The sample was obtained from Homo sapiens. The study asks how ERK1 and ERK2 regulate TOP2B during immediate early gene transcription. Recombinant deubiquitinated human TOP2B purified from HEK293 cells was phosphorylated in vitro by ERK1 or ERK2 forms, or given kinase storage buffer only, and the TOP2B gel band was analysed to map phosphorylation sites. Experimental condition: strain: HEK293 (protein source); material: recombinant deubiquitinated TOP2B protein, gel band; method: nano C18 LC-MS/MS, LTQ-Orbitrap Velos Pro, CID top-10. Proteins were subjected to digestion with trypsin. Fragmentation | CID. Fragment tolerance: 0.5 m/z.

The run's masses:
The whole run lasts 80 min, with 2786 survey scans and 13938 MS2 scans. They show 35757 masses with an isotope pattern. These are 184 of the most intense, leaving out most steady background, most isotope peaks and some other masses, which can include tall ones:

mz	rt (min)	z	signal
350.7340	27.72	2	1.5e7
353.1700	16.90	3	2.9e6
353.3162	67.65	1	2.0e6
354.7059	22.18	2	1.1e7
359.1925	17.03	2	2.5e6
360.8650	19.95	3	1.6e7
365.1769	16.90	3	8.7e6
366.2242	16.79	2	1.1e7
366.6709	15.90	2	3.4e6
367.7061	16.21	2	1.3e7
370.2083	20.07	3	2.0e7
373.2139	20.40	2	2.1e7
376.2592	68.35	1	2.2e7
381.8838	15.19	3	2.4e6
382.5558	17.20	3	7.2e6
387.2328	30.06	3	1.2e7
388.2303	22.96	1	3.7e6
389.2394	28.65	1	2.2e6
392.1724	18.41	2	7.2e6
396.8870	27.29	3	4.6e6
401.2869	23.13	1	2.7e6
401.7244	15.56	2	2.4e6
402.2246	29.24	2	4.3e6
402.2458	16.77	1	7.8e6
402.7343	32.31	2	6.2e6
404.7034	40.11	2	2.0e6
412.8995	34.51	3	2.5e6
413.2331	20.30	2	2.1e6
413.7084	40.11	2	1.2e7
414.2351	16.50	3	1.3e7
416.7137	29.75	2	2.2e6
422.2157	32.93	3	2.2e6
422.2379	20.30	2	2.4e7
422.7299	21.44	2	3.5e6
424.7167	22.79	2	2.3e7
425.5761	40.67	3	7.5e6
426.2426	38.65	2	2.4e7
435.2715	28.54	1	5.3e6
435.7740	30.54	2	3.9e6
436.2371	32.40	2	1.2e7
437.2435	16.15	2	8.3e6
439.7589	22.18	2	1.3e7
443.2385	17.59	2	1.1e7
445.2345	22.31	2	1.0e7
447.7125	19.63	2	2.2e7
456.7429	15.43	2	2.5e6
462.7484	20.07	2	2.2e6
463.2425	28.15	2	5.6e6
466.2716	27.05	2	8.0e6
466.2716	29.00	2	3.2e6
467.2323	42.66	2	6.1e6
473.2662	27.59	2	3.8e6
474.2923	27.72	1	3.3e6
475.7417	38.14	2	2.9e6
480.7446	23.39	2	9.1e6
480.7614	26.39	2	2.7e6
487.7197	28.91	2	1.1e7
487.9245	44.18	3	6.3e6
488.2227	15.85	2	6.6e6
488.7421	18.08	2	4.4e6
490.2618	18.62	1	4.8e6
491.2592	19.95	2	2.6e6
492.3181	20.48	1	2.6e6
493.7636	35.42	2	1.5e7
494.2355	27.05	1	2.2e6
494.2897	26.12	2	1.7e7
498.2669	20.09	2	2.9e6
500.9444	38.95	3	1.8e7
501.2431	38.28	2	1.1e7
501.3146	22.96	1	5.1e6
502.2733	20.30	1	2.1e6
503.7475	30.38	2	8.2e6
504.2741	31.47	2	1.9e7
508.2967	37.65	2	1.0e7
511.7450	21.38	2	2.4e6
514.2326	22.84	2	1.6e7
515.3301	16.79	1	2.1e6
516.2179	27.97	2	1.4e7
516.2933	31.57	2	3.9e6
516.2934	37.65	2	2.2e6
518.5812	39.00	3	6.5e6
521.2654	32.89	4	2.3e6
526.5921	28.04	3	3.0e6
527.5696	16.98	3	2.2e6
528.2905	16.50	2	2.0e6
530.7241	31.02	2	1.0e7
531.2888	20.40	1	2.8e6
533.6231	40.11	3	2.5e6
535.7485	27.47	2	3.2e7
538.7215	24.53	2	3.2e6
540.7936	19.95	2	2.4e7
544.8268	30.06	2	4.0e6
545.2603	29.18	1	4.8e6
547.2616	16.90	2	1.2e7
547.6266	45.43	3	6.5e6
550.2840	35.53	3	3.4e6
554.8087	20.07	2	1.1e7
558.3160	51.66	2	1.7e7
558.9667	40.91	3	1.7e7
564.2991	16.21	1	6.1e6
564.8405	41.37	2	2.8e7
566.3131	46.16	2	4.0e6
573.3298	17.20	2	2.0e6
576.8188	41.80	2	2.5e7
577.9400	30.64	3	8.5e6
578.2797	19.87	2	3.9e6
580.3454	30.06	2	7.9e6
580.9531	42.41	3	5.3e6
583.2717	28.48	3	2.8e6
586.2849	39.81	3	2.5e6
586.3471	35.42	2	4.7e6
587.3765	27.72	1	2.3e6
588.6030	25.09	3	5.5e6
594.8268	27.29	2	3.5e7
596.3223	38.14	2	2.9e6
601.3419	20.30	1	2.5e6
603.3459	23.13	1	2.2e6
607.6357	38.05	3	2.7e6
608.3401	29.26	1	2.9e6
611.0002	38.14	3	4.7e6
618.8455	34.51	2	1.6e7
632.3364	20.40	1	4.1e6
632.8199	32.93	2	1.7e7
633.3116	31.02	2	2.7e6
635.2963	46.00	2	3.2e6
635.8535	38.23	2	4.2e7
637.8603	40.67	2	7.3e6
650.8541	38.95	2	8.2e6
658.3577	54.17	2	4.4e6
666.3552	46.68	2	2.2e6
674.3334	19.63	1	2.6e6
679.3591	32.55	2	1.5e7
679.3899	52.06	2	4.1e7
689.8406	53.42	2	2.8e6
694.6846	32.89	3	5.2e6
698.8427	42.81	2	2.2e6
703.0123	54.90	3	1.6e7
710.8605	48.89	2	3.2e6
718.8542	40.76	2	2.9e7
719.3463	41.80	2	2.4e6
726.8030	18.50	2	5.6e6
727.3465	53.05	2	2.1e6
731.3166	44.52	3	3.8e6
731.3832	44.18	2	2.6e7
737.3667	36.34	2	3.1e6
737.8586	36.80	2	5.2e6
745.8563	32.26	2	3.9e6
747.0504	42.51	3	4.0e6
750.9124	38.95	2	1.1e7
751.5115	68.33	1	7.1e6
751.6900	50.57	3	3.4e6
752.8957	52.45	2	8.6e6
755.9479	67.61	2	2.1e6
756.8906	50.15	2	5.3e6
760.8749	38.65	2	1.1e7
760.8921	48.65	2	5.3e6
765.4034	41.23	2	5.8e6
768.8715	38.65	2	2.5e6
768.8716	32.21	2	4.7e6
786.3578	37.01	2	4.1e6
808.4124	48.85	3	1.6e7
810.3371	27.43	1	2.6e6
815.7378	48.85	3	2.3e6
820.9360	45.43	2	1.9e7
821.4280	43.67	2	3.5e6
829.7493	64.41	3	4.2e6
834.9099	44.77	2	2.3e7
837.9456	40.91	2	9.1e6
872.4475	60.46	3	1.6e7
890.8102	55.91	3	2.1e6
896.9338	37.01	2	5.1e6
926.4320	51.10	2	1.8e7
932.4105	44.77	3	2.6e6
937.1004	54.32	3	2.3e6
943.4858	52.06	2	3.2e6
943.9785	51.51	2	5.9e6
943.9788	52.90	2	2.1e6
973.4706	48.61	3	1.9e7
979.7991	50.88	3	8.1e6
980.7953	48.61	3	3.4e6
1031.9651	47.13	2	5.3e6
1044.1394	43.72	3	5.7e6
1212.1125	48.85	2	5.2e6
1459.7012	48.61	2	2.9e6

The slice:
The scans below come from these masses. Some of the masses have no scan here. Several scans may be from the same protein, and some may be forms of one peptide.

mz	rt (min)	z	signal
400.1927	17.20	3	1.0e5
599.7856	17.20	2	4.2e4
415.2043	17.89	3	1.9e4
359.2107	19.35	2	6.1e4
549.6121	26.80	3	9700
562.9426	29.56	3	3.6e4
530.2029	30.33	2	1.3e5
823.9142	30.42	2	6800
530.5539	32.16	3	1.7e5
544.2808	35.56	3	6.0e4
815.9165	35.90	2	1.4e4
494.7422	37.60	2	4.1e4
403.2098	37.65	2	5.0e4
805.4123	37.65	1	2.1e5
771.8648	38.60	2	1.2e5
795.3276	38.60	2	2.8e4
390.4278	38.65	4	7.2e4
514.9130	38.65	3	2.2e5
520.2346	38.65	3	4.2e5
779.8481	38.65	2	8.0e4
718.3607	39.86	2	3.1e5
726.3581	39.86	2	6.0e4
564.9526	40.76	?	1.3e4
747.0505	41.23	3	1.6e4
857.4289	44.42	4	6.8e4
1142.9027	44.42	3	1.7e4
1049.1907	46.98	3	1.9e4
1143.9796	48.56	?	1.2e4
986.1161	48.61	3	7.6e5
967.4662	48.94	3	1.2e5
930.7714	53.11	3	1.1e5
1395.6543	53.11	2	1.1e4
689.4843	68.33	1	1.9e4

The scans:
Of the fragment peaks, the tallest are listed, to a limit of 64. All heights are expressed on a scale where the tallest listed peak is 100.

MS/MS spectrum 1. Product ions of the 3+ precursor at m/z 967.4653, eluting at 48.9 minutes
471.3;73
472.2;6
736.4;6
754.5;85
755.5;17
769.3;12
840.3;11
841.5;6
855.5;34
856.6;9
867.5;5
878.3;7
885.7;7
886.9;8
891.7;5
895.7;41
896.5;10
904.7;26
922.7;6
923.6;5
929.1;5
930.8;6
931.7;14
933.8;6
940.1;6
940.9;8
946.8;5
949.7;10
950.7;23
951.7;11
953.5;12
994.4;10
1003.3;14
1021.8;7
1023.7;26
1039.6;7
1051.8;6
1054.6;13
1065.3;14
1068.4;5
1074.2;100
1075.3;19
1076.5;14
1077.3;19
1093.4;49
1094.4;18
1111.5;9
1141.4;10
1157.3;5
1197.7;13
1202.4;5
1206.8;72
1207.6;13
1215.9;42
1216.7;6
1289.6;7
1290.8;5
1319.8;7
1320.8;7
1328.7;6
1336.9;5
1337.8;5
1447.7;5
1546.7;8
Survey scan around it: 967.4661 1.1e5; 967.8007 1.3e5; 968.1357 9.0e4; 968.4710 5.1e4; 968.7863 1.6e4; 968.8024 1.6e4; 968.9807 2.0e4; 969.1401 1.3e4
Explained peaks:
  471.3 y4
  754.5 y7
  855.5 y8
  1039.6 y10
  895.7 y18++
  1003.3 y21++
  1141.4 y23++
  1111.5 b10
  1023.7 b20++
  1074.2 b21++
  1215.9 b24++
  736.4 y7-H2O
  1319.8 y13-NH3
  878.3 b7-H2O
  1093.4 b10-H2O
  1289.6 b12-H2O
  1546.7 b15-H2O
  1065.3 b21-H2O++
  1157.3 b23-H2O++
  1206.8 b24-H2O++
  950.7 y20-H2O++ or y9-H2O
  472.2 y4 M+1
  755.5 y7 M+1
  856.6 y8 M+1
  1094.4 b10-H2O M+1
  1290.8 b12-H2O M+1
Putative peptide: VEFDEEFSGAPVEGAGEE(-h2o)ALTPSVPINK
ID confidence: 15%
Also possible: VEFDEEFSGAPVEGAGE(-h2o)EALTPSVPINK (confidence 15%); VEFDEEFSGAPVE(-h2o)GAGEEALTPSVPINK (confidence 5%)
From: DNA topoisomerase 2-beta (TOP2B, Q02880), if the peptide is right

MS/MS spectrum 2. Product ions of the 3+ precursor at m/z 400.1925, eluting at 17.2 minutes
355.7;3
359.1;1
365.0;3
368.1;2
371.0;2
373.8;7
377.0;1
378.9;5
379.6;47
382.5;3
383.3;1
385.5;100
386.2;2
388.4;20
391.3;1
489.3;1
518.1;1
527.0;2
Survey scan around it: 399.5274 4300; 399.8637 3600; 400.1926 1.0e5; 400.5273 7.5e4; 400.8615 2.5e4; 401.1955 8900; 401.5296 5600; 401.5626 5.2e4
Explained peaks:
  388.4 y4
  385.5 y7++
  355.7 b6++
Putative peptide: KKGDLDTAAVK with an iron(III) ion in place of three protons (+52.911 Da) (unlocalised)
ID confidence: 40%
From: DNA topoisomerase 2-beta (TOP2B, Q02880), if the peptide is right

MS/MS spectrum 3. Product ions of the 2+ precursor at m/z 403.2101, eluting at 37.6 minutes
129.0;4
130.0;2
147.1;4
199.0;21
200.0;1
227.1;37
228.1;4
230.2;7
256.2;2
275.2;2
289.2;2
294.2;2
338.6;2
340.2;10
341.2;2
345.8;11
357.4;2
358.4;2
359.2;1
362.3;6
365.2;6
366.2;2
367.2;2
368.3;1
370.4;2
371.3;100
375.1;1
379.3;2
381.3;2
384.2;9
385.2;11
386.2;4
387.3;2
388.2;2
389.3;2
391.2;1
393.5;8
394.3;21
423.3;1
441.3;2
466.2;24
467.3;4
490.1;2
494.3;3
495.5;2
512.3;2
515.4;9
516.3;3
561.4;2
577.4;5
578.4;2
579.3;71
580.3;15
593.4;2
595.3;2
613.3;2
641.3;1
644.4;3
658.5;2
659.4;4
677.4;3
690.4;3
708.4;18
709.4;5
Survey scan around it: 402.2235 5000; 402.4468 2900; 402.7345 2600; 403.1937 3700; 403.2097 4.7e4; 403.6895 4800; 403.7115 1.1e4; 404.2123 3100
Explained peaks:
  147.1 y1
  294.2 y2
  365.2 y3
  466.2 y4
  579.3 y5
  708.4 y6
  227.1 b2
  340.2 b3
  441.3 b4
  512.3 b5
  659.4 b6
  129.0 y1-H2O
  561.4 y5-H2O
  690.4 y6-H2O
  345.8 y6-H2O++
  494.3 b5-H2O
  199.0 a2
  394.3 precursor-H2O++
  366.2 y3 M+1
  467.3 y4 M+1
  580.3 y5 M+1
  709.4 y6 M+1
Putative peptide: PEITAM(ox)K
ID confidence: 99%
From: DNA topoisomerase 2-beta (TOP2B, Q02880)

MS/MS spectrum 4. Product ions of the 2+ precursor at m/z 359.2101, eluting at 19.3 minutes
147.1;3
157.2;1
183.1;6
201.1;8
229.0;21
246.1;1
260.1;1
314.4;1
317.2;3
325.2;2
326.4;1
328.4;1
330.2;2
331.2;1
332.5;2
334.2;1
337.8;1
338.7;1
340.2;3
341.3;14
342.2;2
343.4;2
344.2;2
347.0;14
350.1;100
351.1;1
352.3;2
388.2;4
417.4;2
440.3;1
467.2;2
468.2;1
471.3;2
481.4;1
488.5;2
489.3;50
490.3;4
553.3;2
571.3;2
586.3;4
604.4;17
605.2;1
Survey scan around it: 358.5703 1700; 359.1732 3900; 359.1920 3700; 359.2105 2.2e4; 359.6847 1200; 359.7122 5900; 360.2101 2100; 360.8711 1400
Explained peaks:
  147.1 y1
  317.2 y3
  388.2 y4
  489.3 y5
  604.4 y6
  229.0 b2
  330.2 b3
  571.3 b6
  586.3 y6-H2O
  201.1 a2
  350.1 precursor-H2O++
  490.3 y5 M+1
  605.2 y6 M+1
Putative peptide: LDTAAVK
ID confidence: 99%
From: DNA topoisomerase 2-beta (TOP2B, Q02880)

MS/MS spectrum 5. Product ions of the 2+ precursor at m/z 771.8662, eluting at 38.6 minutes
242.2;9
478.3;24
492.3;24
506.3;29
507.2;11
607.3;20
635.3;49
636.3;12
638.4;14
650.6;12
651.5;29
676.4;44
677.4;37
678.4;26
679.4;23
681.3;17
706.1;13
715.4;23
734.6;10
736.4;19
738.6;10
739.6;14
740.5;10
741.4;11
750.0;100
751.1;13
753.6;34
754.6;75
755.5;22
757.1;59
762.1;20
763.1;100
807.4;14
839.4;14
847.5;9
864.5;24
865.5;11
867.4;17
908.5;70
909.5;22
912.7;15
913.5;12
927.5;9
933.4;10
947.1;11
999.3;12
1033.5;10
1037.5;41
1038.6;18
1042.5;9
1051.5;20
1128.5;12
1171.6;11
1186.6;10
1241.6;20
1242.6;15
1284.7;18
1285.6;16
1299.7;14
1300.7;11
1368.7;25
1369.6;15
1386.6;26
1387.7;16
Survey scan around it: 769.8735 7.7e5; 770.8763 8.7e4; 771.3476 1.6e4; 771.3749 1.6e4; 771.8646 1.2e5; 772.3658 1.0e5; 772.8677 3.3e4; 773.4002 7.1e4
Explained peaks:
  492.3 y4
  676.4 y6
  807.4 y7
  908.5 y8
  1037.5 y9
  651.5 y11++
  715.4 y12++
  242.2 b2
  506.3 b4
  635.3 b5
  736.4 b6
  867.4 b7
  1051.5 b9
  1368.7 b12
  1033.5 b9-H2O
  478.3 a4
  607.3 a5
  839.4 a7
  763.1 precursor-H2O++
  507.2 b4 M+1
  636.3 b5 M+1
  909.5 y8 M+1
  1038.6 y9 M+1
  1369.6 b12 M+1
Putative peptide: LQLEETMPSPYGR and a sodium ion in place of a proton (+21.982 Da), position not fixed by the fragments
ID confidence: 90%
From: DNA topoisomerase 2-beta (TOP2B, Q02880)

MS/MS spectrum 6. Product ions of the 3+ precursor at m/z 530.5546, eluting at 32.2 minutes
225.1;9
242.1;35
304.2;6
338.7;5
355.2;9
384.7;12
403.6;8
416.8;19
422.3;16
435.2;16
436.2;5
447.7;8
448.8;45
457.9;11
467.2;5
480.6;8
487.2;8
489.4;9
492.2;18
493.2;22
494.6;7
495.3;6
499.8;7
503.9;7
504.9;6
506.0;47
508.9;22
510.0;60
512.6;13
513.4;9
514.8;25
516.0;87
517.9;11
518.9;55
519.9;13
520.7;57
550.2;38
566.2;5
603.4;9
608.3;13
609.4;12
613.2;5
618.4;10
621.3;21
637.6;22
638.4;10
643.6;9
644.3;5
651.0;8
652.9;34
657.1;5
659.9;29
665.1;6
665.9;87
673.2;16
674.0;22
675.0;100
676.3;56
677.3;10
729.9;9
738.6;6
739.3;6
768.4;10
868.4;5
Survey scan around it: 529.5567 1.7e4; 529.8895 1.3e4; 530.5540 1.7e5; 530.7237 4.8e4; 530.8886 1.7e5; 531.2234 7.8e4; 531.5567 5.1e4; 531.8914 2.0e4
Explained peaks: no assignments
Putative peptide: no reliable match

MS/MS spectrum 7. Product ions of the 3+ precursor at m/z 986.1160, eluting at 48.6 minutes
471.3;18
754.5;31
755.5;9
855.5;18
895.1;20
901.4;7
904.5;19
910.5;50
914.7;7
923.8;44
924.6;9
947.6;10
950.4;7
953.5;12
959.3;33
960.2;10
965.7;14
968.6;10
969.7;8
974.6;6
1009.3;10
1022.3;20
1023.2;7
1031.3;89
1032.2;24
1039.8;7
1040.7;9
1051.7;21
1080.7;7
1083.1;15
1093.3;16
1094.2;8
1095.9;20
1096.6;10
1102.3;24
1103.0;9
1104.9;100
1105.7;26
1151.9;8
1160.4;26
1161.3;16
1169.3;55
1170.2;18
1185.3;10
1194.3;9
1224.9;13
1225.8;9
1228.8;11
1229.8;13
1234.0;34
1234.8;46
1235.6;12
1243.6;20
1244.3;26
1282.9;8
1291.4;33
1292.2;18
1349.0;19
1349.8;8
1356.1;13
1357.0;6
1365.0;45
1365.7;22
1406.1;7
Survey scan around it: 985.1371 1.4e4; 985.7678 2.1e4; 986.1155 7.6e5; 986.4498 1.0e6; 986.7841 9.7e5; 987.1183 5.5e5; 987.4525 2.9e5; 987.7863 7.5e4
Explained peaks:
  471.3 y4
  754.5 y7
  855.5 y8
  968.6 y9
  1039.8 y10
  923.8 y18++
  1031.3 y21++
  1104.9 y22++
  1169.3 y23++
  1234.0 y24++
  1291.4 y25++
  1365.0 y26++
  895.1 b17++
  1051.7 b20++
  1102.3 b21++
  1194.3 b23++
  1243.6 b24++
  1349.0 b26++
  1406.1 b27++
  914.7 y18-H2O++
  1234.8 b24-H2O++
  959.3 y19++ or b18++
  755.5 y7 M+1
Putative peptide: VEFDEEFSGAPVEGAGEEALTPSVPINK + a calcium ion in place of two protons (+37.947 Da) (site open)
ID confidence: 40%
From: DNA topoisomerase 2-beta (TOP2B, Q02880), if the peptide is right

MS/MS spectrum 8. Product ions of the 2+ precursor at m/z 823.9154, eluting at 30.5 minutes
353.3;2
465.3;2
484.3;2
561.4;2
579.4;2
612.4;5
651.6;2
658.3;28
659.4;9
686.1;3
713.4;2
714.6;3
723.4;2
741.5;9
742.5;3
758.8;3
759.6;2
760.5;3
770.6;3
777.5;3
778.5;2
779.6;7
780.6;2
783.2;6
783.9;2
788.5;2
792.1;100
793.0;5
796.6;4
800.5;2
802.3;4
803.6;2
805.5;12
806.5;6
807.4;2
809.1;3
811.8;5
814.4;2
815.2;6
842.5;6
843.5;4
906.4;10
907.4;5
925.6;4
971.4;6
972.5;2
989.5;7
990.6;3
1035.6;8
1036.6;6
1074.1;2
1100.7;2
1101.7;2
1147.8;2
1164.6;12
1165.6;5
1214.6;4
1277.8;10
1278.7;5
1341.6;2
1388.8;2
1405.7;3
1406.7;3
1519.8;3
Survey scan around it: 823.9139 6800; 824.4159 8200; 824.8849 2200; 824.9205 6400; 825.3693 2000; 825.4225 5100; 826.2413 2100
Explained peaks:
  561.4 y5
  658.3 y6
  805.5 y7
  906.4 y8
  1035.6 y9
  1164.6 y10
  1277.8 y11
  1405.7 y12
  612.4 b5
  741.5 b6
  842.5 b7
  989.5 b8
  788.5 y7-NH3
  353.3 b3-NH3
  465.3 b4-H2O
  723.4 b6-H2O
  971.4 b8-H2O
  659.4 y6 M+1
  742.5 b6 M+1
  806.5 y7 M+1
  843.5 b7 M+1
  907.4 y8 M+1
  990.6 b8 M+1
  1036.6 y9 M+1
  1165.6 y10 M+1
  1278.7 y11 M+1
  1406.7 y12 M+1
Putative peptide: KLQLEETM(ox)PS(-h2o)PYGR
ID confidence: 80%
From: DNA topoisomerase 2-beta (TOP2B, Q02880), if the peptide is right

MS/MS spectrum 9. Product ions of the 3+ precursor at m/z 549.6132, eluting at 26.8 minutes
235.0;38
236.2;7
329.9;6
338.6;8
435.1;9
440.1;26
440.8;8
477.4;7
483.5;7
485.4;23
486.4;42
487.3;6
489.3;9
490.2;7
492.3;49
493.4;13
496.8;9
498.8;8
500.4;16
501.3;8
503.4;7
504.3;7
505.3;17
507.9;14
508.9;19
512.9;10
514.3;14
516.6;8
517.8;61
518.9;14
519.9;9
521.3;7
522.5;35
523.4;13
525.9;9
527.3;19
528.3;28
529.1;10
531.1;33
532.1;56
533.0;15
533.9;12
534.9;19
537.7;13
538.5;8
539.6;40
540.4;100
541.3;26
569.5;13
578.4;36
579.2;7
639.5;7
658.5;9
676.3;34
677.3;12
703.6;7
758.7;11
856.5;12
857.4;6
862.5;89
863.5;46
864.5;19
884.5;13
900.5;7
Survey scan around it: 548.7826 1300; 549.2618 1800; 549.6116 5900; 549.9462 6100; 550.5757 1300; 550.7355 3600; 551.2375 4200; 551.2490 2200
Explained peaks:
  492.3 y4
  676.3 y6
  527.3 y9++
  639.5 y11++
  703.6 y12++
  483.5 b4
  486.4 b8++
  534.9 b9++
  578.4 b10++
  477.4 b8-H2O++
  525.9 b9-H2O++
  569.5 b10-H2O++
  493.4 y4 M+1
  677.3 y6 M+1
Putative peptide: KLQLE(-h2o)ETM(ox)PSPYGR
ID confidence: 40%
Also possible: KLQLEET(-h2o)M(ox)PSPYGR (confidence 30%); KLQLEE(-h2o)TM(ox)PSPYGR (confidence 15%)
From: DNA topoisomerase 2-beta (TOP2B, Q02880)

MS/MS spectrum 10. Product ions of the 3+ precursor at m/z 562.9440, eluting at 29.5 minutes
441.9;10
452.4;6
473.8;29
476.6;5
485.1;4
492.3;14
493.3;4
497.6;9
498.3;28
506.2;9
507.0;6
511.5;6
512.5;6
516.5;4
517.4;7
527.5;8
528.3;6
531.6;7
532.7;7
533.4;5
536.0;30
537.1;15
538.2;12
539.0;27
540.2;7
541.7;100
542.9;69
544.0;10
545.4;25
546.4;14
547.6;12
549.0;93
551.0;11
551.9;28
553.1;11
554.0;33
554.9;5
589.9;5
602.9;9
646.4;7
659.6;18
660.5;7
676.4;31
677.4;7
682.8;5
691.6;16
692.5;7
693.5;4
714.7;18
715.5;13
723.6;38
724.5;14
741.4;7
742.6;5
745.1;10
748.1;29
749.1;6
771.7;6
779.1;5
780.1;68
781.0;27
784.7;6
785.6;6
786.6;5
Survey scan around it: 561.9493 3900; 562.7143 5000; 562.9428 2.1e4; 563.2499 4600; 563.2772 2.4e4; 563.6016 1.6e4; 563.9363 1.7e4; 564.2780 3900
Explained peaks: no assignments
Putative peptide: no confident match

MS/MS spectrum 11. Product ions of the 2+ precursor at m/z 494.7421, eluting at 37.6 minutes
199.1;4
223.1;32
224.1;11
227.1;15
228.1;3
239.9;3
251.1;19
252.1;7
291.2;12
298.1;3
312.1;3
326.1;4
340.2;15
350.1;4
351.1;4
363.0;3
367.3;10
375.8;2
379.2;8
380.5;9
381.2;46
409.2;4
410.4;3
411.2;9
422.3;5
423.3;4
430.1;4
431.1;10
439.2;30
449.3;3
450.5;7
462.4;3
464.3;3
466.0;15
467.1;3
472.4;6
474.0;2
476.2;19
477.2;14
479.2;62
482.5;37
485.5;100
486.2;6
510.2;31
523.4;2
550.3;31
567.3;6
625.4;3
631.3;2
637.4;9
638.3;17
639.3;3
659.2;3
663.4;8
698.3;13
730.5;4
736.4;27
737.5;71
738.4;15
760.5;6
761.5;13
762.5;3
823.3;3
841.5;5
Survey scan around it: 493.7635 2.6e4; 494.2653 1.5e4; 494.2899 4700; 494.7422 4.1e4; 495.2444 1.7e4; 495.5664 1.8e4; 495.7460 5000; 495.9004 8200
Explained peaks:
  291.2 y3
  479.2 y5
  550.3 y6
  663.4 y7
  227.1 b2
  326.1 b3
  439.2 b4
  510.2 b5
  567.3 b6
  698.3 b7
  199.1 a2
  298.1 a3
  411.2 a4
  485.5 precursor-H2O++
Putative peptide: ED(-h2o)VLAGMSGK
ID confidence: 75%
Also possible: E(-h2o)DVLAGMSGK (confidence 15%)
From: DNA topoisomerase 2-beta (TOP2B, Q02880)

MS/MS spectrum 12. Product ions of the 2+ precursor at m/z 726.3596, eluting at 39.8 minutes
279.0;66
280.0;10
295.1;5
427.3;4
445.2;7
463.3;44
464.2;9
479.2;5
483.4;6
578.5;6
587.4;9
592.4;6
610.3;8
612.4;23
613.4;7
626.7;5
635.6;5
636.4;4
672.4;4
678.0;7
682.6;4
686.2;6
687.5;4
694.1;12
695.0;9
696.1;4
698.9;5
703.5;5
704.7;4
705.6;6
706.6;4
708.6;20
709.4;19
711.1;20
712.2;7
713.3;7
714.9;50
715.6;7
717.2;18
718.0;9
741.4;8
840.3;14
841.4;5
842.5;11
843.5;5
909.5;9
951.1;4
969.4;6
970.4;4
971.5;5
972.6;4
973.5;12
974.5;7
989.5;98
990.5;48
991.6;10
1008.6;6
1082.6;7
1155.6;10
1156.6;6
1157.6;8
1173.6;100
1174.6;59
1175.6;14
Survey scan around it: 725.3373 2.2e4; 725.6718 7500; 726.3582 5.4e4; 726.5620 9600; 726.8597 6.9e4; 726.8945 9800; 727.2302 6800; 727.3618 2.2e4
Explained peaks:
  279.0 y2
  463.3 y4
  610.3 y5
  840.3 y7
  969.4 y8
  1082.6 y9
  483.4 b4
  612.4 b5
  741.4 b6
  842.5 b7
  989.5 b8
  1173.6 b10
  587.4 b10++
  445.2 y4-H2O
  971.5 b8-H2O
  1155.6 b10-H2O
  717.2 precursor-H2O++
  464.2 y4 M+1
  613.4 b5 M+1
  841.4 y7 M+1
  843.5 b7 M+1
  970.4 y8 M+1
  990.5 b8 M+1
  1174.6 b10 M+1
Putative peptide: KLQLEETM(ox)PSPY
ID confidence: 99%
From: DNA topoisomerase 2-beta (TOP2B, Q02880)

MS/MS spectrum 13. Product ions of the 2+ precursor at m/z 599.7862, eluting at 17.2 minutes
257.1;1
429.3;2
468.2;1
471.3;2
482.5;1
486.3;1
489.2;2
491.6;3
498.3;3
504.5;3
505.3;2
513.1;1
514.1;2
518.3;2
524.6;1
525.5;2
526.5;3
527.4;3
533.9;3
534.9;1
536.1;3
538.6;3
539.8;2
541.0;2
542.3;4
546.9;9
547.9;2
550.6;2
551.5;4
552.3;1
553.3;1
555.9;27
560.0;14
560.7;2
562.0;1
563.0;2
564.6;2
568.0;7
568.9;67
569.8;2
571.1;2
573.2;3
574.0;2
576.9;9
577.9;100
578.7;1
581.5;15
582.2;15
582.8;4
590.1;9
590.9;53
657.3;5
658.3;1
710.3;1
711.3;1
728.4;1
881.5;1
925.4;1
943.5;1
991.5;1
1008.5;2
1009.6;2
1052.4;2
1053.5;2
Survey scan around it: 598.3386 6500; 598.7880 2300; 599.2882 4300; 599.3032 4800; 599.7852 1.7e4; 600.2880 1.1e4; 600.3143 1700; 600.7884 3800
Explained peaks:
  489.2 y5
  657.3 y6
  542.3 b5
  590.9 precursor-H2O++
  658.3 y6 M+1
Putative peptide: KKGDLDTAAVK + an iron(III) ion in place of three protons (+52.911 Da) (site open)
ID confidence: 45%
From: DNA topoisomerase 2-beta (TOP2B, Q02880), if the peptide is right

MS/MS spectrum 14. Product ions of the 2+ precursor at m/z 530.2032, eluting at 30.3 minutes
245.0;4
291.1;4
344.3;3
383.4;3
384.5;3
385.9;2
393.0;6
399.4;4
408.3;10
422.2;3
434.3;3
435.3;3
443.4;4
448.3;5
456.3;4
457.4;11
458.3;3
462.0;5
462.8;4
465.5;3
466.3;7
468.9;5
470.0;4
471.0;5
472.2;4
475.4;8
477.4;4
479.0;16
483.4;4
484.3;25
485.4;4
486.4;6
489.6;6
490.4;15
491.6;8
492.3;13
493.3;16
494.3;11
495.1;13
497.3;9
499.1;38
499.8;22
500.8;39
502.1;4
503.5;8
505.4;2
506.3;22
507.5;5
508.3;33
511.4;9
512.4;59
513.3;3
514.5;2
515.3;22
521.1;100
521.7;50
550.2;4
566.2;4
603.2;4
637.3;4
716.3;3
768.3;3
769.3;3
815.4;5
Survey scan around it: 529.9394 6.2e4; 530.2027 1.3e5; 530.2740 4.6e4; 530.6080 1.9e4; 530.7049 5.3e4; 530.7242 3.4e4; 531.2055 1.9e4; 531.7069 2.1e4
Explained peaks: no assignments
Putative peptide: unassigned

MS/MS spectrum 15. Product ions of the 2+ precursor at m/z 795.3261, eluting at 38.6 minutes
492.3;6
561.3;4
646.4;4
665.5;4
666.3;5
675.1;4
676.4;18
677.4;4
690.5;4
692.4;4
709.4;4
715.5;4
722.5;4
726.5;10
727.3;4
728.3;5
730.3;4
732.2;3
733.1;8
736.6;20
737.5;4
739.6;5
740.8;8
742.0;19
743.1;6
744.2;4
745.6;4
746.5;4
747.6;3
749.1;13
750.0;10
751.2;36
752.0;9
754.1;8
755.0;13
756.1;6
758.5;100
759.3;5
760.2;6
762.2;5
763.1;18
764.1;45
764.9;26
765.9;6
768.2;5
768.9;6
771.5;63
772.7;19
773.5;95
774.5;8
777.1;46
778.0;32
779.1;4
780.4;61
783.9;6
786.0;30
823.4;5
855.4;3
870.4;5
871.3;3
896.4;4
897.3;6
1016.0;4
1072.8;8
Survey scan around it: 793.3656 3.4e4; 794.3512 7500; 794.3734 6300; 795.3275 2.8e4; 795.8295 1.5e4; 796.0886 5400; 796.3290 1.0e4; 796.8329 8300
Explained peaks:
  492.3 y4
  676.4 y6
  823.4 y7
  666.3 b5
  561.3 y5-H2O
  749.1 b6-H2O
  897.3 b7-NH3
  786.0 precursor-H2O++
  677.4 y6 M+1
Putative peptide: LQLEETM(ox)PSPYGR with an iron(III) ion in place of three protons (+52.911 Da); the site is not settled
ID confidence: 30%
From: DNA topoisomerase 2-beta (TOP2B, Q02880), if the peptide is right

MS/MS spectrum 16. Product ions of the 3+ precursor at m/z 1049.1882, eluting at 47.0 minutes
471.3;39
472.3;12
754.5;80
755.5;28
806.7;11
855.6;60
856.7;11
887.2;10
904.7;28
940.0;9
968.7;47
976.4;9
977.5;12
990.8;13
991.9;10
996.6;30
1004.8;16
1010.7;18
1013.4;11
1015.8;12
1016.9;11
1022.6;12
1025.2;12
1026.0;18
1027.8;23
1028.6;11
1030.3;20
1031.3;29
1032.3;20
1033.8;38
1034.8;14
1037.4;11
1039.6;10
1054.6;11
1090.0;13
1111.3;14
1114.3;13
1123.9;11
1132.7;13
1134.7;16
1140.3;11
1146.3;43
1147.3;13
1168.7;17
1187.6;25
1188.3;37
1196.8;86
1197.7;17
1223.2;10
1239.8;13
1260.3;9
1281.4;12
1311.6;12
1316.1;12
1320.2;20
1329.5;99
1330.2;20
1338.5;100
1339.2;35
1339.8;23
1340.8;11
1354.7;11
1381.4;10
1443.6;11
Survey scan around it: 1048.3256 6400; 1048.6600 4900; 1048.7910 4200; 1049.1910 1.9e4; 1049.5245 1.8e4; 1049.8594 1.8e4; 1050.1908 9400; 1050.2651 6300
Explained peaks:
  471.3 y4
  754.5 y7
  855.6 y8
  968.7 y9
  1039.6 y10
  1168.7 y11
  1354.7 y13
  806.7 y16++
  904.7 y18++
  940.0 y19++
  976.4 b8
  1146.3 b22++
  1196.8 b23++
  1338.5 b26++
  1443.6 b28++
  1022.6 y10-NH3
  1187.6 b23-H2O++
  1329.5 b26-H2O++
  472.3 y4 M+1
  755.5 y7 M+1
  856.7 y8 M+1
Putative peptide: VKVEFDEEFSGAPVEGAGEEALTPSVPINK
ID confidence: 90%
From: DNA topoisomerase 2-beta (TOP2B, Q02880)

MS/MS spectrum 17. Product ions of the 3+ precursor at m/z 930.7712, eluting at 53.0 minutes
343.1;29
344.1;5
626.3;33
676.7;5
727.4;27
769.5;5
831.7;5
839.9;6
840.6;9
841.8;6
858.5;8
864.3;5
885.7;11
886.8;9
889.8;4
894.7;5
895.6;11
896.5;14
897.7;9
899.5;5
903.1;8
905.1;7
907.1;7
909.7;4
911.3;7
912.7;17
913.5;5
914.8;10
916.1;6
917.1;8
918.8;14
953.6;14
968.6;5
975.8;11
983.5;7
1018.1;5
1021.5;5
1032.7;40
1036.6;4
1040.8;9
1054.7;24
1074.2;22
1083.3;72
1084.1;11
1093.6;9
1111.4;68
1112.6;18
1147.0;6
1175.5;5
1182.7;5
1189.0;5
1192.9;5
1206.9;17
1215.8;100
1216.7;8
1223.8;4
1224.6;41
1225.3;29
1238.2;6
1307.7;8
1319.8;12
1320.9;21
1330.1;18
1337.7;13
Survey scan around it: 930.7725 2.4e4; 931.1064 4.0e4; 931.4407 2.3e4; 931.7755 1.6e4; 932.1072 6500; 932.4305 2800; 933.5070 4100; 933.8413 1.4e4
Explained peaks:
  343.1 y3
  626.3 y6
  727.4 y7
  840.6 y8
  896.5 b7
  983.5 b8
  1111.4 b10
  975.8 b19++
  1032.7 b20++
  1083.3 b21++
  1224.6 b24++
  1330.1 b26++
  1074.2 b21-H2O++
  1215.8 b24-H2O++
  841.8 y8 M+1
  897.7 b7 M+1
  1112.6 b10 M+1
Putative peptide: VEFDEEFSGAPVEGAGEEALTPSVPIN
ID confidence: 90%
From: DNA topoisomerase 2-beta (TOP2B, Q02880)

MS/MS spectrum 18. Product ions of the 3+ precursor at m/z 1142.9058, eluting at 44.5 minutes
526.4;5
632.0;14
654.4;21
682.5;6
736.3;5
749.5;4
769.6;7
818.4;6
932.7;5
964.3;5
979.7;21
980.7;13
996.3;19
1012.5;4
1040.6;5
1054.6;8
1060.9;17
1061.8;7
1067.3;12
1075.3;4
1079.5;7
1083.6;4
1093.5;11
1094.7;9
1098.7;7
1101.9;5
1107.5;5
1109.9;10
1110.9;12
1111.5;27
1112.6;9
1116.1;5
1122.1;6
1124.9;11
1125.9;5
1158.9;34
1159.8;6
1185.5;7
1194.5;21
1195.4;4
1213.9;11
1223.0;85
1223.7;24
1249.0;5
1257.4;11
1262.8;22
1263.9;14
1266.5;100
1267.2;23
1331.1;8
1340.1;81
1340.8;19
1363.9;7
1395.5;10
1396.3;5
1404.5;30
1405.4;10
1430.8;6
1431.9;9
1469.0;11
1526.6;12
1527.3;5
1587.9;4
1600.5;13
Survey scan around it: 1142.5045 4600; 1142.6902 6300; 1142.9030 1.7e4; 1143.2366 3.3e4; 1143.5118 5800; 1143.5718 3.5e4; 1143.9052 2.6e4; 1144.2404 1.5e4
Compared with scan 17, this peptide measures about 636.40 Da heavier. The peaks in common include scan 17's b10. Moved by the same mass: scan 17's y3 to 979.7 (y9 here), y6 to 1262.8 (y12 here), y7 to 1363.9 (y13 here).
Explained peaks:
  526.4 y5
  654.4 y6
  769.6 y7
  979.7 y9
  1262.8 y12
  632.0 y12++
  1363.9 y13
  682.5 y13++
  996.3 y20++
  1060.9 y21++
  1158.9 y23++
  1194.5 y24++
  1223.0 y25++
  1266.5 y26++
  1340.1 y27++
  1404.5 y28++
  1469.0 y29++
  1526.6 y30++
  1067.3 y31+++
  749.5 b6
  1040.6 b9
  1111.5 b10
  1213.9 y25-H2O++
  1257.4 y26-H2O++
  1093.5 b10-H2O
  1109.9 y22++ or y32+++
  980.7 y9 M+1
  1094.7 b10-H2O M+1
  1112.6 b10 M+1
  1263.9 y12 M+1
Putative peptide: VEFDEEFSGAPVEGAGEEALTPSVPIN(deam)KGPKPK
ID confidence: 98%
From: DNA topoisomerase 2-beta (TOP2B, Q02880)

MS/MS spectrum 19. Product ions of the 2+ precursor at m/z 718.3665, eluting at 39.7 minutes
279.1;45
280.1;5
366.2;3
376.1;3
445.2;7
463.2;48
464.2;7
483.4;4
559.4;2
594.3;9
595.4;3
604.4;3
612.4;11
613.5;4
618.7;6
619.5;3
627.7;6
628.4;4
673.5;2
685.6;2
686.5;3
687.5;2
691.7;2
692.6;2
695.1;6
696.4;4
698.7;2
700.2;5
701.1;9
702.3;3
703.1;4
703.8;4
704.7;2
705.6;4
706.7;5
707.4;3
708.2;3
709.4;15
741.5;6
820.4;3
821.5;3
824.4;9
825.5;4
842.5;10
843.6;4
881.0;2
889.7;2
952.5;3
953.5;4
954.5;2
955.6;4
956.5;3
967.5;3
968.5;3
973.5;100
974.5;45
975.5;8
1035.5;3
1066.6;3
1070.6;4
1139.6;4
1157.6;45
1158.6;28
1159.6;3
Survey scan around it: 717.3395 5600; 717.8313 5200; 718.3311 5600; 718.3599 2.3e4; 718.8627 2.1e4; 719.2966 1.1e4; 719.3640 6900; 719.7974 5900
Relative to scan 12, this peptide measures about 15.99 Da lighter. Shared peaks include that scan's b4, b5, b6, b7, y2 and y4. Shifted by that mass: that scan's b8 to 973.5, b10 to 1157.6, y5 to 594.3, y7 to 824.4, y8 to 953.5.
Explained peaks:
  279.1 y2
  366.2 y3
  463.2 y4
  594.3 y5
  824.4 y7
  953.5 y8
  483.4 b4
  612.4 b5
  741.5 b6
  842.5 b7
  973.5 b8
  1070.6 b9
  1157.6 b10
  955.6 b8-H2O
  1139.6 b10-H2O
  709.4 precursor-H2O++
  464.2 y4 M+1
  613.5 b5 M+1
  843.6 b7 M+1
  954.5 y8 M+1
  974.5 b8 M+1
  1158.6 b10 M+1
Putative peptide: KLQLEETMPSPY
ID confidence: 90%
From: DNA topoisomerase 2-beta (TOP2B, Q02880)

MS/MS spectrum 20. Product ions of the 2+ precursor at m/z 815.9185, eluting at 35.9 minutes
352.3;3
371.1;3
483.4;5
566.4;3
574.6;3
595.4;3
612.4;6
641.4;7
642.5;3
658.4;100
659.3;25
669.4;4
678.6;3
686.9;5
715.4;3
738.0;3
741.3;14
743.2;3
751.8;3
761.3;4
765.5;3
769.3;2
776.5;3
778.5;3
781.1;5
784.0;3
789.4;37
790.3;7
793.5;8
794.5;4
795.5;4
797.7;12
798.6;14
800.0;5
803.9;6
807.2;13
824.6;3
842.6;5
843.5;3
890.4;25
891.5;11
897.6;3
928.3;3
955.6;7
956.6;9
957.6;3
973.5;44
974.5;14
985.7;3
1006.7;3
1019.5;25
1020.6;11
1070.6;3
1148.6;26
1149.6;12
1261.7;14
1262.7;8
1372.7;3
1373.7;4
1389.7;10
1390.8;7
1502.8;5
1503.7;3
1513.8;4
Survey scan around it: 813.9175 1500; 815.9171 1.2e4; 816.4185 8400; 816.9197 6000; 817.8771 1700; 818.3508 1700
Compared with scan 19, this peptide measures about 195.10 Da heavier. Shared peaks include scan 19's b4, b5, b6, b7, b8 and b9. Moved by the same mass: scan 19's y4 to 658.4 (y6 here), y5 to 789.4 (y7 here), y7 to 1019.5 (y9 here), y8 to 1148.6 (y10 here).
Explained peaks:
  658.4 y6
  789.4 y7
  890.4 y8
  1019.5 y9
  1148.6 y10
  1261.7 y11
  1389.7 y12
  1502.8 y13
  483.4 b4
  612.4 b5
  741.3 b6
  842.6 b7
  973.5 b8
  1070.6 b9
  641.4 y6-NH3
  1372.7 y12-NH3
  352.3 b3-H2O
  595.4 b5-NH3
  824.6 b7-H2O
  955.6 b8-H2O
  956.6 b8-NH3
  807.2 precursor-H2O++
  642.5 y6-NH3 M+1
  659.3 y6 M+1
  790.3 y7 M+1
  843.5 b7 M+1
  891.5 y8 M+1
  957.6 b8-NH3 M+1
  974.5 b8 M+1
  1020.6 y9 M+1
  1149.6 y10 M+1
  1262.7 y11 M+1
  1390.8 y12 M+1
  1503.7 y13 M+1
Putative peptide: KLQLEETMPS(-h2o)PYGR
ID confidence: 80%
From: DNA topoisomerase 2-beta (TOP2B, Q02880), if the peptide is right

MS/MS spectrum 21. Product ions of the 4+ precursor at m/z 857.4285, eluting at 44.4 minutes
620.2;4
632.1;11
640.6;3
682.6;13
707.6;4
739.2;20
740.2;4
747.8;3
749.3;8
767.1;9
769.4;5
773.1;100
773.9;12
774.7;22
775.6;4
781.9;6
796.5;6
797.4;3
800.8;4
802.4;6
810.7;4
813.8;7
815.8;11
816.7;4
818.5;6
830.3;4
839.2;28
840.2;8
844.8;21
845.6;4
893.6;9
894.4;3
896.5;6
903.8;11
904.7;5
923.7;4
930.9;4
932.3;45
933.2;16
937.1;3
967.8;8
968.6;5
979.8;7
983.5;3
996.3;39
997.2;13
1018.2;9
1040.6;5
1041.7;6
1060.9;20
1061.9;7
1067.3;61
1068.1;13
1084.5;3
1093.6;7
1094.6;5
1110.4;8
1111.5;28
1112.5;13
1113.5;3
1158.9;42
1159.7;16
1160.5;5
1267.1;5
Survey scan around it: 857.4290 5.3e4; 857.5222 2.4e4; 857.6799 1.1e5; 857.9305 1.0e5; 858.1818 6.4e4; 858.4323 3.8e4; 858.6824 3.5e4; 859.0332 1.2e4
The same neutral mass as scan 18, in a different charge state and at about the same time. Shared peaks include that scan's b6, b10, y7, y12++, y13++, y20++, y23++ and y31+++.
Explained peaks:
  769.4 y7
  632.1 y12++
  682.6 y13++
  739.2 y14++
  774.7 y15++
  839.2 y16++
  903.8 y17++
  932.3 y18++
  996.3 y20++
  1158.9 y23++
  773.1 y23+++
  815.8 y25+++
  844.8 y26+++
  893.6 y27+++
  1018.2 y30+++
  1067.3 y31+++
  620.2 b5
  749.3 b6
  896.5 b7
  983.5 b8
  1111.5 b10
  1112.5 b10 M+1
Putative peptide: VEFDEEFSGAPVEGAGEEALTPSVPIN(deam)KGPKPK
ID confidence: 85%
From: DNA topoisomerase 2-beta (TOP2B, Q02880)

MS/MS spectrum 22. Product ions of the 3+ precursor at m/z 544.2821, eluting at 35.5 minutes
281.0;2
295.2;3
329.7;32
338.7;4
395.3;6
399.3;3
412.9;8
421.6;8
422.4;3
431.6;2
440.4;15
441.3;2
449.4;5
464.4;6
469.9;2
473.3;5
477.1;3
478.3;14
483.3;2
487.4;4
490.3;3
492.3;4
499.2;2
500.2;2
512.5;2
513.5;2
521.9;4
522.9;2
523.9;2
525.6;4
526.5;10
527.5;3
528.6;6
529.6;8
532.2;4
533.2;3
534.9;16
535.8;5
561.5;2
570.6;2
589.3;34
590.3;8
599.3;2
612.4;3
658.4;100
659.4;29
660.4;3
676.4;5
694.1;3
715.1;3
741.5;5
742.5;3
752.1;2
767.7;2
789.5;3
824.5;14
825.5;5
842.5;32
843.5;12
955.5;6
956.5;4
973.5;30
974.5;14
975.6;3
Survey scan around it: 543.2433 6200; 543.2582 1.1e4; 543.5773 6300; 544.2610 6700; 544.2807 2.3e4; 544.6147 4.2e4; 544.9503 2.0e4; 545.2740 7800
Relative to scan 19, this peptide measures about 195.11 Da heavier. The peaks in common include scan 19's b4, b5, b6, b7 and b8. Shifted by that mass: scan 19's y4 to 658.4 (y6 here), y5 to 789.5 (y7 here).
Explained peaks:
  492.3 y4
  658.4 y6
  329.7 y6++
  789.5 y7
  752.1 y13++
  483.3 b4
  612.4 b5
  741.5 b6
  842.5 b7
  973.5 b8
  487.4 b8++
  824.5 b7-H2O
  955.5 b8-H2O
  478.3 b8-H2O++
  659.4 y6 M+1
  742.5 b6 M+1
  843.5 b7 M+1
  974.5 b8 M+1
Putative peptide: KLQLEETMPS(-h2o)PYGR
ID confidence: 90%
From: DNA topoisomerase 2-beta (TOP2B, Q02880)

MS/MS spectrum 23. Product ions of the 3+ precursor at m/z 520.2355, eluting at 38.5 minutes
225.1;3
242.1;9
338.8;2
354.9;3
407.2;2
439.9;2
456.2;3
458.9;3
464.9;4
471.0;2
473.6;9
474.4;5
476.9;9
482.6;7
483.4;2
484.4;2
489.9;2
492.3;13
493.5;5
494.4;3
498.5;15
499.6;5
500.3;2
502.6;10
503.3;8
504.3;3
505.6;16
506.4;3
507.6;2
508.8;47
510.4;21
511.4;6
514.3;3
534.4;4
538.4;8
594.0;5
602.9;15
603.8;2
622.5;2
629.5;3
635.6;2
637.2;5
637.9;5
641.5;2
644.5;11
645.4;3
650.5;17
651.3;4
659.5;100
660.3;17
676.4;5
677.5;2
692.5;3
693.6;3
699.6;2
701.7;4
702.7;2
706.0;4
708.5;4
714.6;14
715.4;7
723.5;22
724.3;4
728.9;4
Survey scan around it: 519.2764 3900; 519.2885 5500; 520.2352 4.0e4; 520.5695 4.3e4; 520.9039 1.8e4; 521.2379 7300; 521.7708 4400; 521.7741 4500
Relative to scan 5, this peptide measures about 15.97 Da heavier. Recurring here: scan 5's b2, y4 and y6. Shifted by that mass, divided by the ion's charge: scan 5's b5 to 651.3, y11++ to 659.5, y12++ to 723.5.
Explained peaks:
  492.3 y4
  676.4 y6
  602.9 y10++
  659.5 y11++
  723.5 y12++
  242.1 b2
  651.3 b5
  677.5 y6 M+1
Putative peptide: LQLEETMPSPYGR, carrying a calcium ion in place of two protons (+37.947 Da) at an undetermined site
ID confidence: 90%
From: DNA topoisomerase 2-beta (TOP2B, Q02880)

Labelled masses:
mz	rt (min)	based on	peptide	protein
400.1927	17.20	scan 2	KKGDLDTAAVK, carrying an iron(III) ion in place of three protons (+52.911 Da) at an undetermined site (only a guess)	TOP2B, if the peptide is right
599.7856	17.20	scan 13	KKGDLDTAAVK plus an iron(III) ion in place of three protons (+52.911 Da), site not determined (only a guess)	TOP2B, if the peptide is right
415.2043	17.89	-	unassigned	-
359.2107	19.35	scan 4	LDTAAVK	TOP2B
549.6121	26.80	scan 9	KLQLE(-h2o)ETM(ox)PSPYGR (site uncertain)	TOP2B
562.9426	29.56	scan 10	unassigned	-
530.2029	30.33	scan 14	unassigned	-
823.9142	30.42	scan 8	KLQLEETM(ox)PS(-h2o)PYGR (uncertain)	TOP2B, if the peptide is right
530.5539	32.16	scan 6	unassigned	-
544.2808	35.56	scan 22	KLQLEETMPS(-h2o)PYGR	TOP2B
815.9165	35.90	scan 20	KLQLEETMPS(-h2o)PYGR (uncertain)	TOP2B, if the peptide is right
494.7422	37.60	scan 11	ED(-h2o)VLAGMSGK (site uncertain)	TOP2B
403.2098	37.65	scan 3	PEITAM(ox)K	TOP2B
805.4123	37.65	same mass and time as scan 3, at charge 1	PEITAM(ox)K	TOP2B
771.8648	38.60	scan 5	LQLEETMPSPYGR with a sodium ion in place of a proton (+21.982 Da); the site is not settled	TOP2B
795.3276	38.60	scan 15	LQLEETM(ox)PSPYGR, carrying an iron(III) ion in place of three protons (+52.911 Da) at an undetermined site (only a guess)	TOP2B, if the peptide is right
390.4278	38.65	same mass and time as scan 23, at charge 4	LQLEETMPSPYGR with a calcium ion in place of two protons (+37.947 Da) (unlocalised)	TOP2B
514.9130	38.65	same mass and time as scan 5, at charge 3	LQLEETMPSPYGR with a sodium ion in place of a proton (+21.982 Da); the site is not settled	TOP2B
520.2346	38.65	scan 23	LQLEETMPSPYGR, carrying a calcium ion in place of two protons (+37.947 Da) at an undetermined site	TOP2B
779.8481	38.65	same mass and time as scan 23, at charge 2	LQLEETMPSPYGR, carrying a calcium ion in place of two protons (+37.947 Da) at an undetermined site	TOP2B
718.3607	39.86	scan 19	KLQLEETMPSPY	TOP2B
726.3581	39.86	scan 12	KLQLEETM(ox)PSPY	TOP2B
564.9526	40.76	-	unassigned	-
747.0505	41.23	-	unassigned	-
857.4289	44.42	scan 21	VEFDEEFSGAPVEGAGEEALTPSVPIN(deam)KGPKPK	TOP2B
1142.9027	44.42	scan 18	VEFDEEFSGAPVEGAGEEALTPSVPIN(deam)KGPKPK	TOP2B
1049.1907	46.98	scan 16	VKVEFDEEFSGAPVEGAGEEALTPSVPINK	TOP2B
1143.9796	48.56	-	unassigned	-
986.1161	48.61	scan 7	VEFDEEFSGAPVEGAGEEALTPSVPINK plus a calcium ion in place of two protons (+37.947 Da), site not determined (only a guess)	TOP2B, if the peptide is right
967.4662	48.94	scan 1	VEFDEEFSGAPVEGAGEE(-h2o)ALTPSVPINK (only a guess)	TOP2B, if the peptide is right
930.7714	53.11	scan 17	VEFDEEFSGAPVEGAGEEALTPSVPIN	TOP2B
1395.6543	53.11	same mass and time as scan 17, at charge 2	VEFDEEFSGAPVEGAGEEALTPSVPIN	TOP2B
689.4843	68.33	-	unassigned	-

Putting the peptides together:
- Scans 3, 4, 5, 9, 11, 12, 16, 17, 18, 19, 21, 22 and 23: 9 peptides of DNA topoisomerase 2-beta (TOP2B, Q02880). These scans cover residues 1205-1214, 1227-1240, 1244-1250 and 1265-1304 of its 1626 residues. Scans 1, 2, 7, 8, 13, 15 and 20 may belong here too.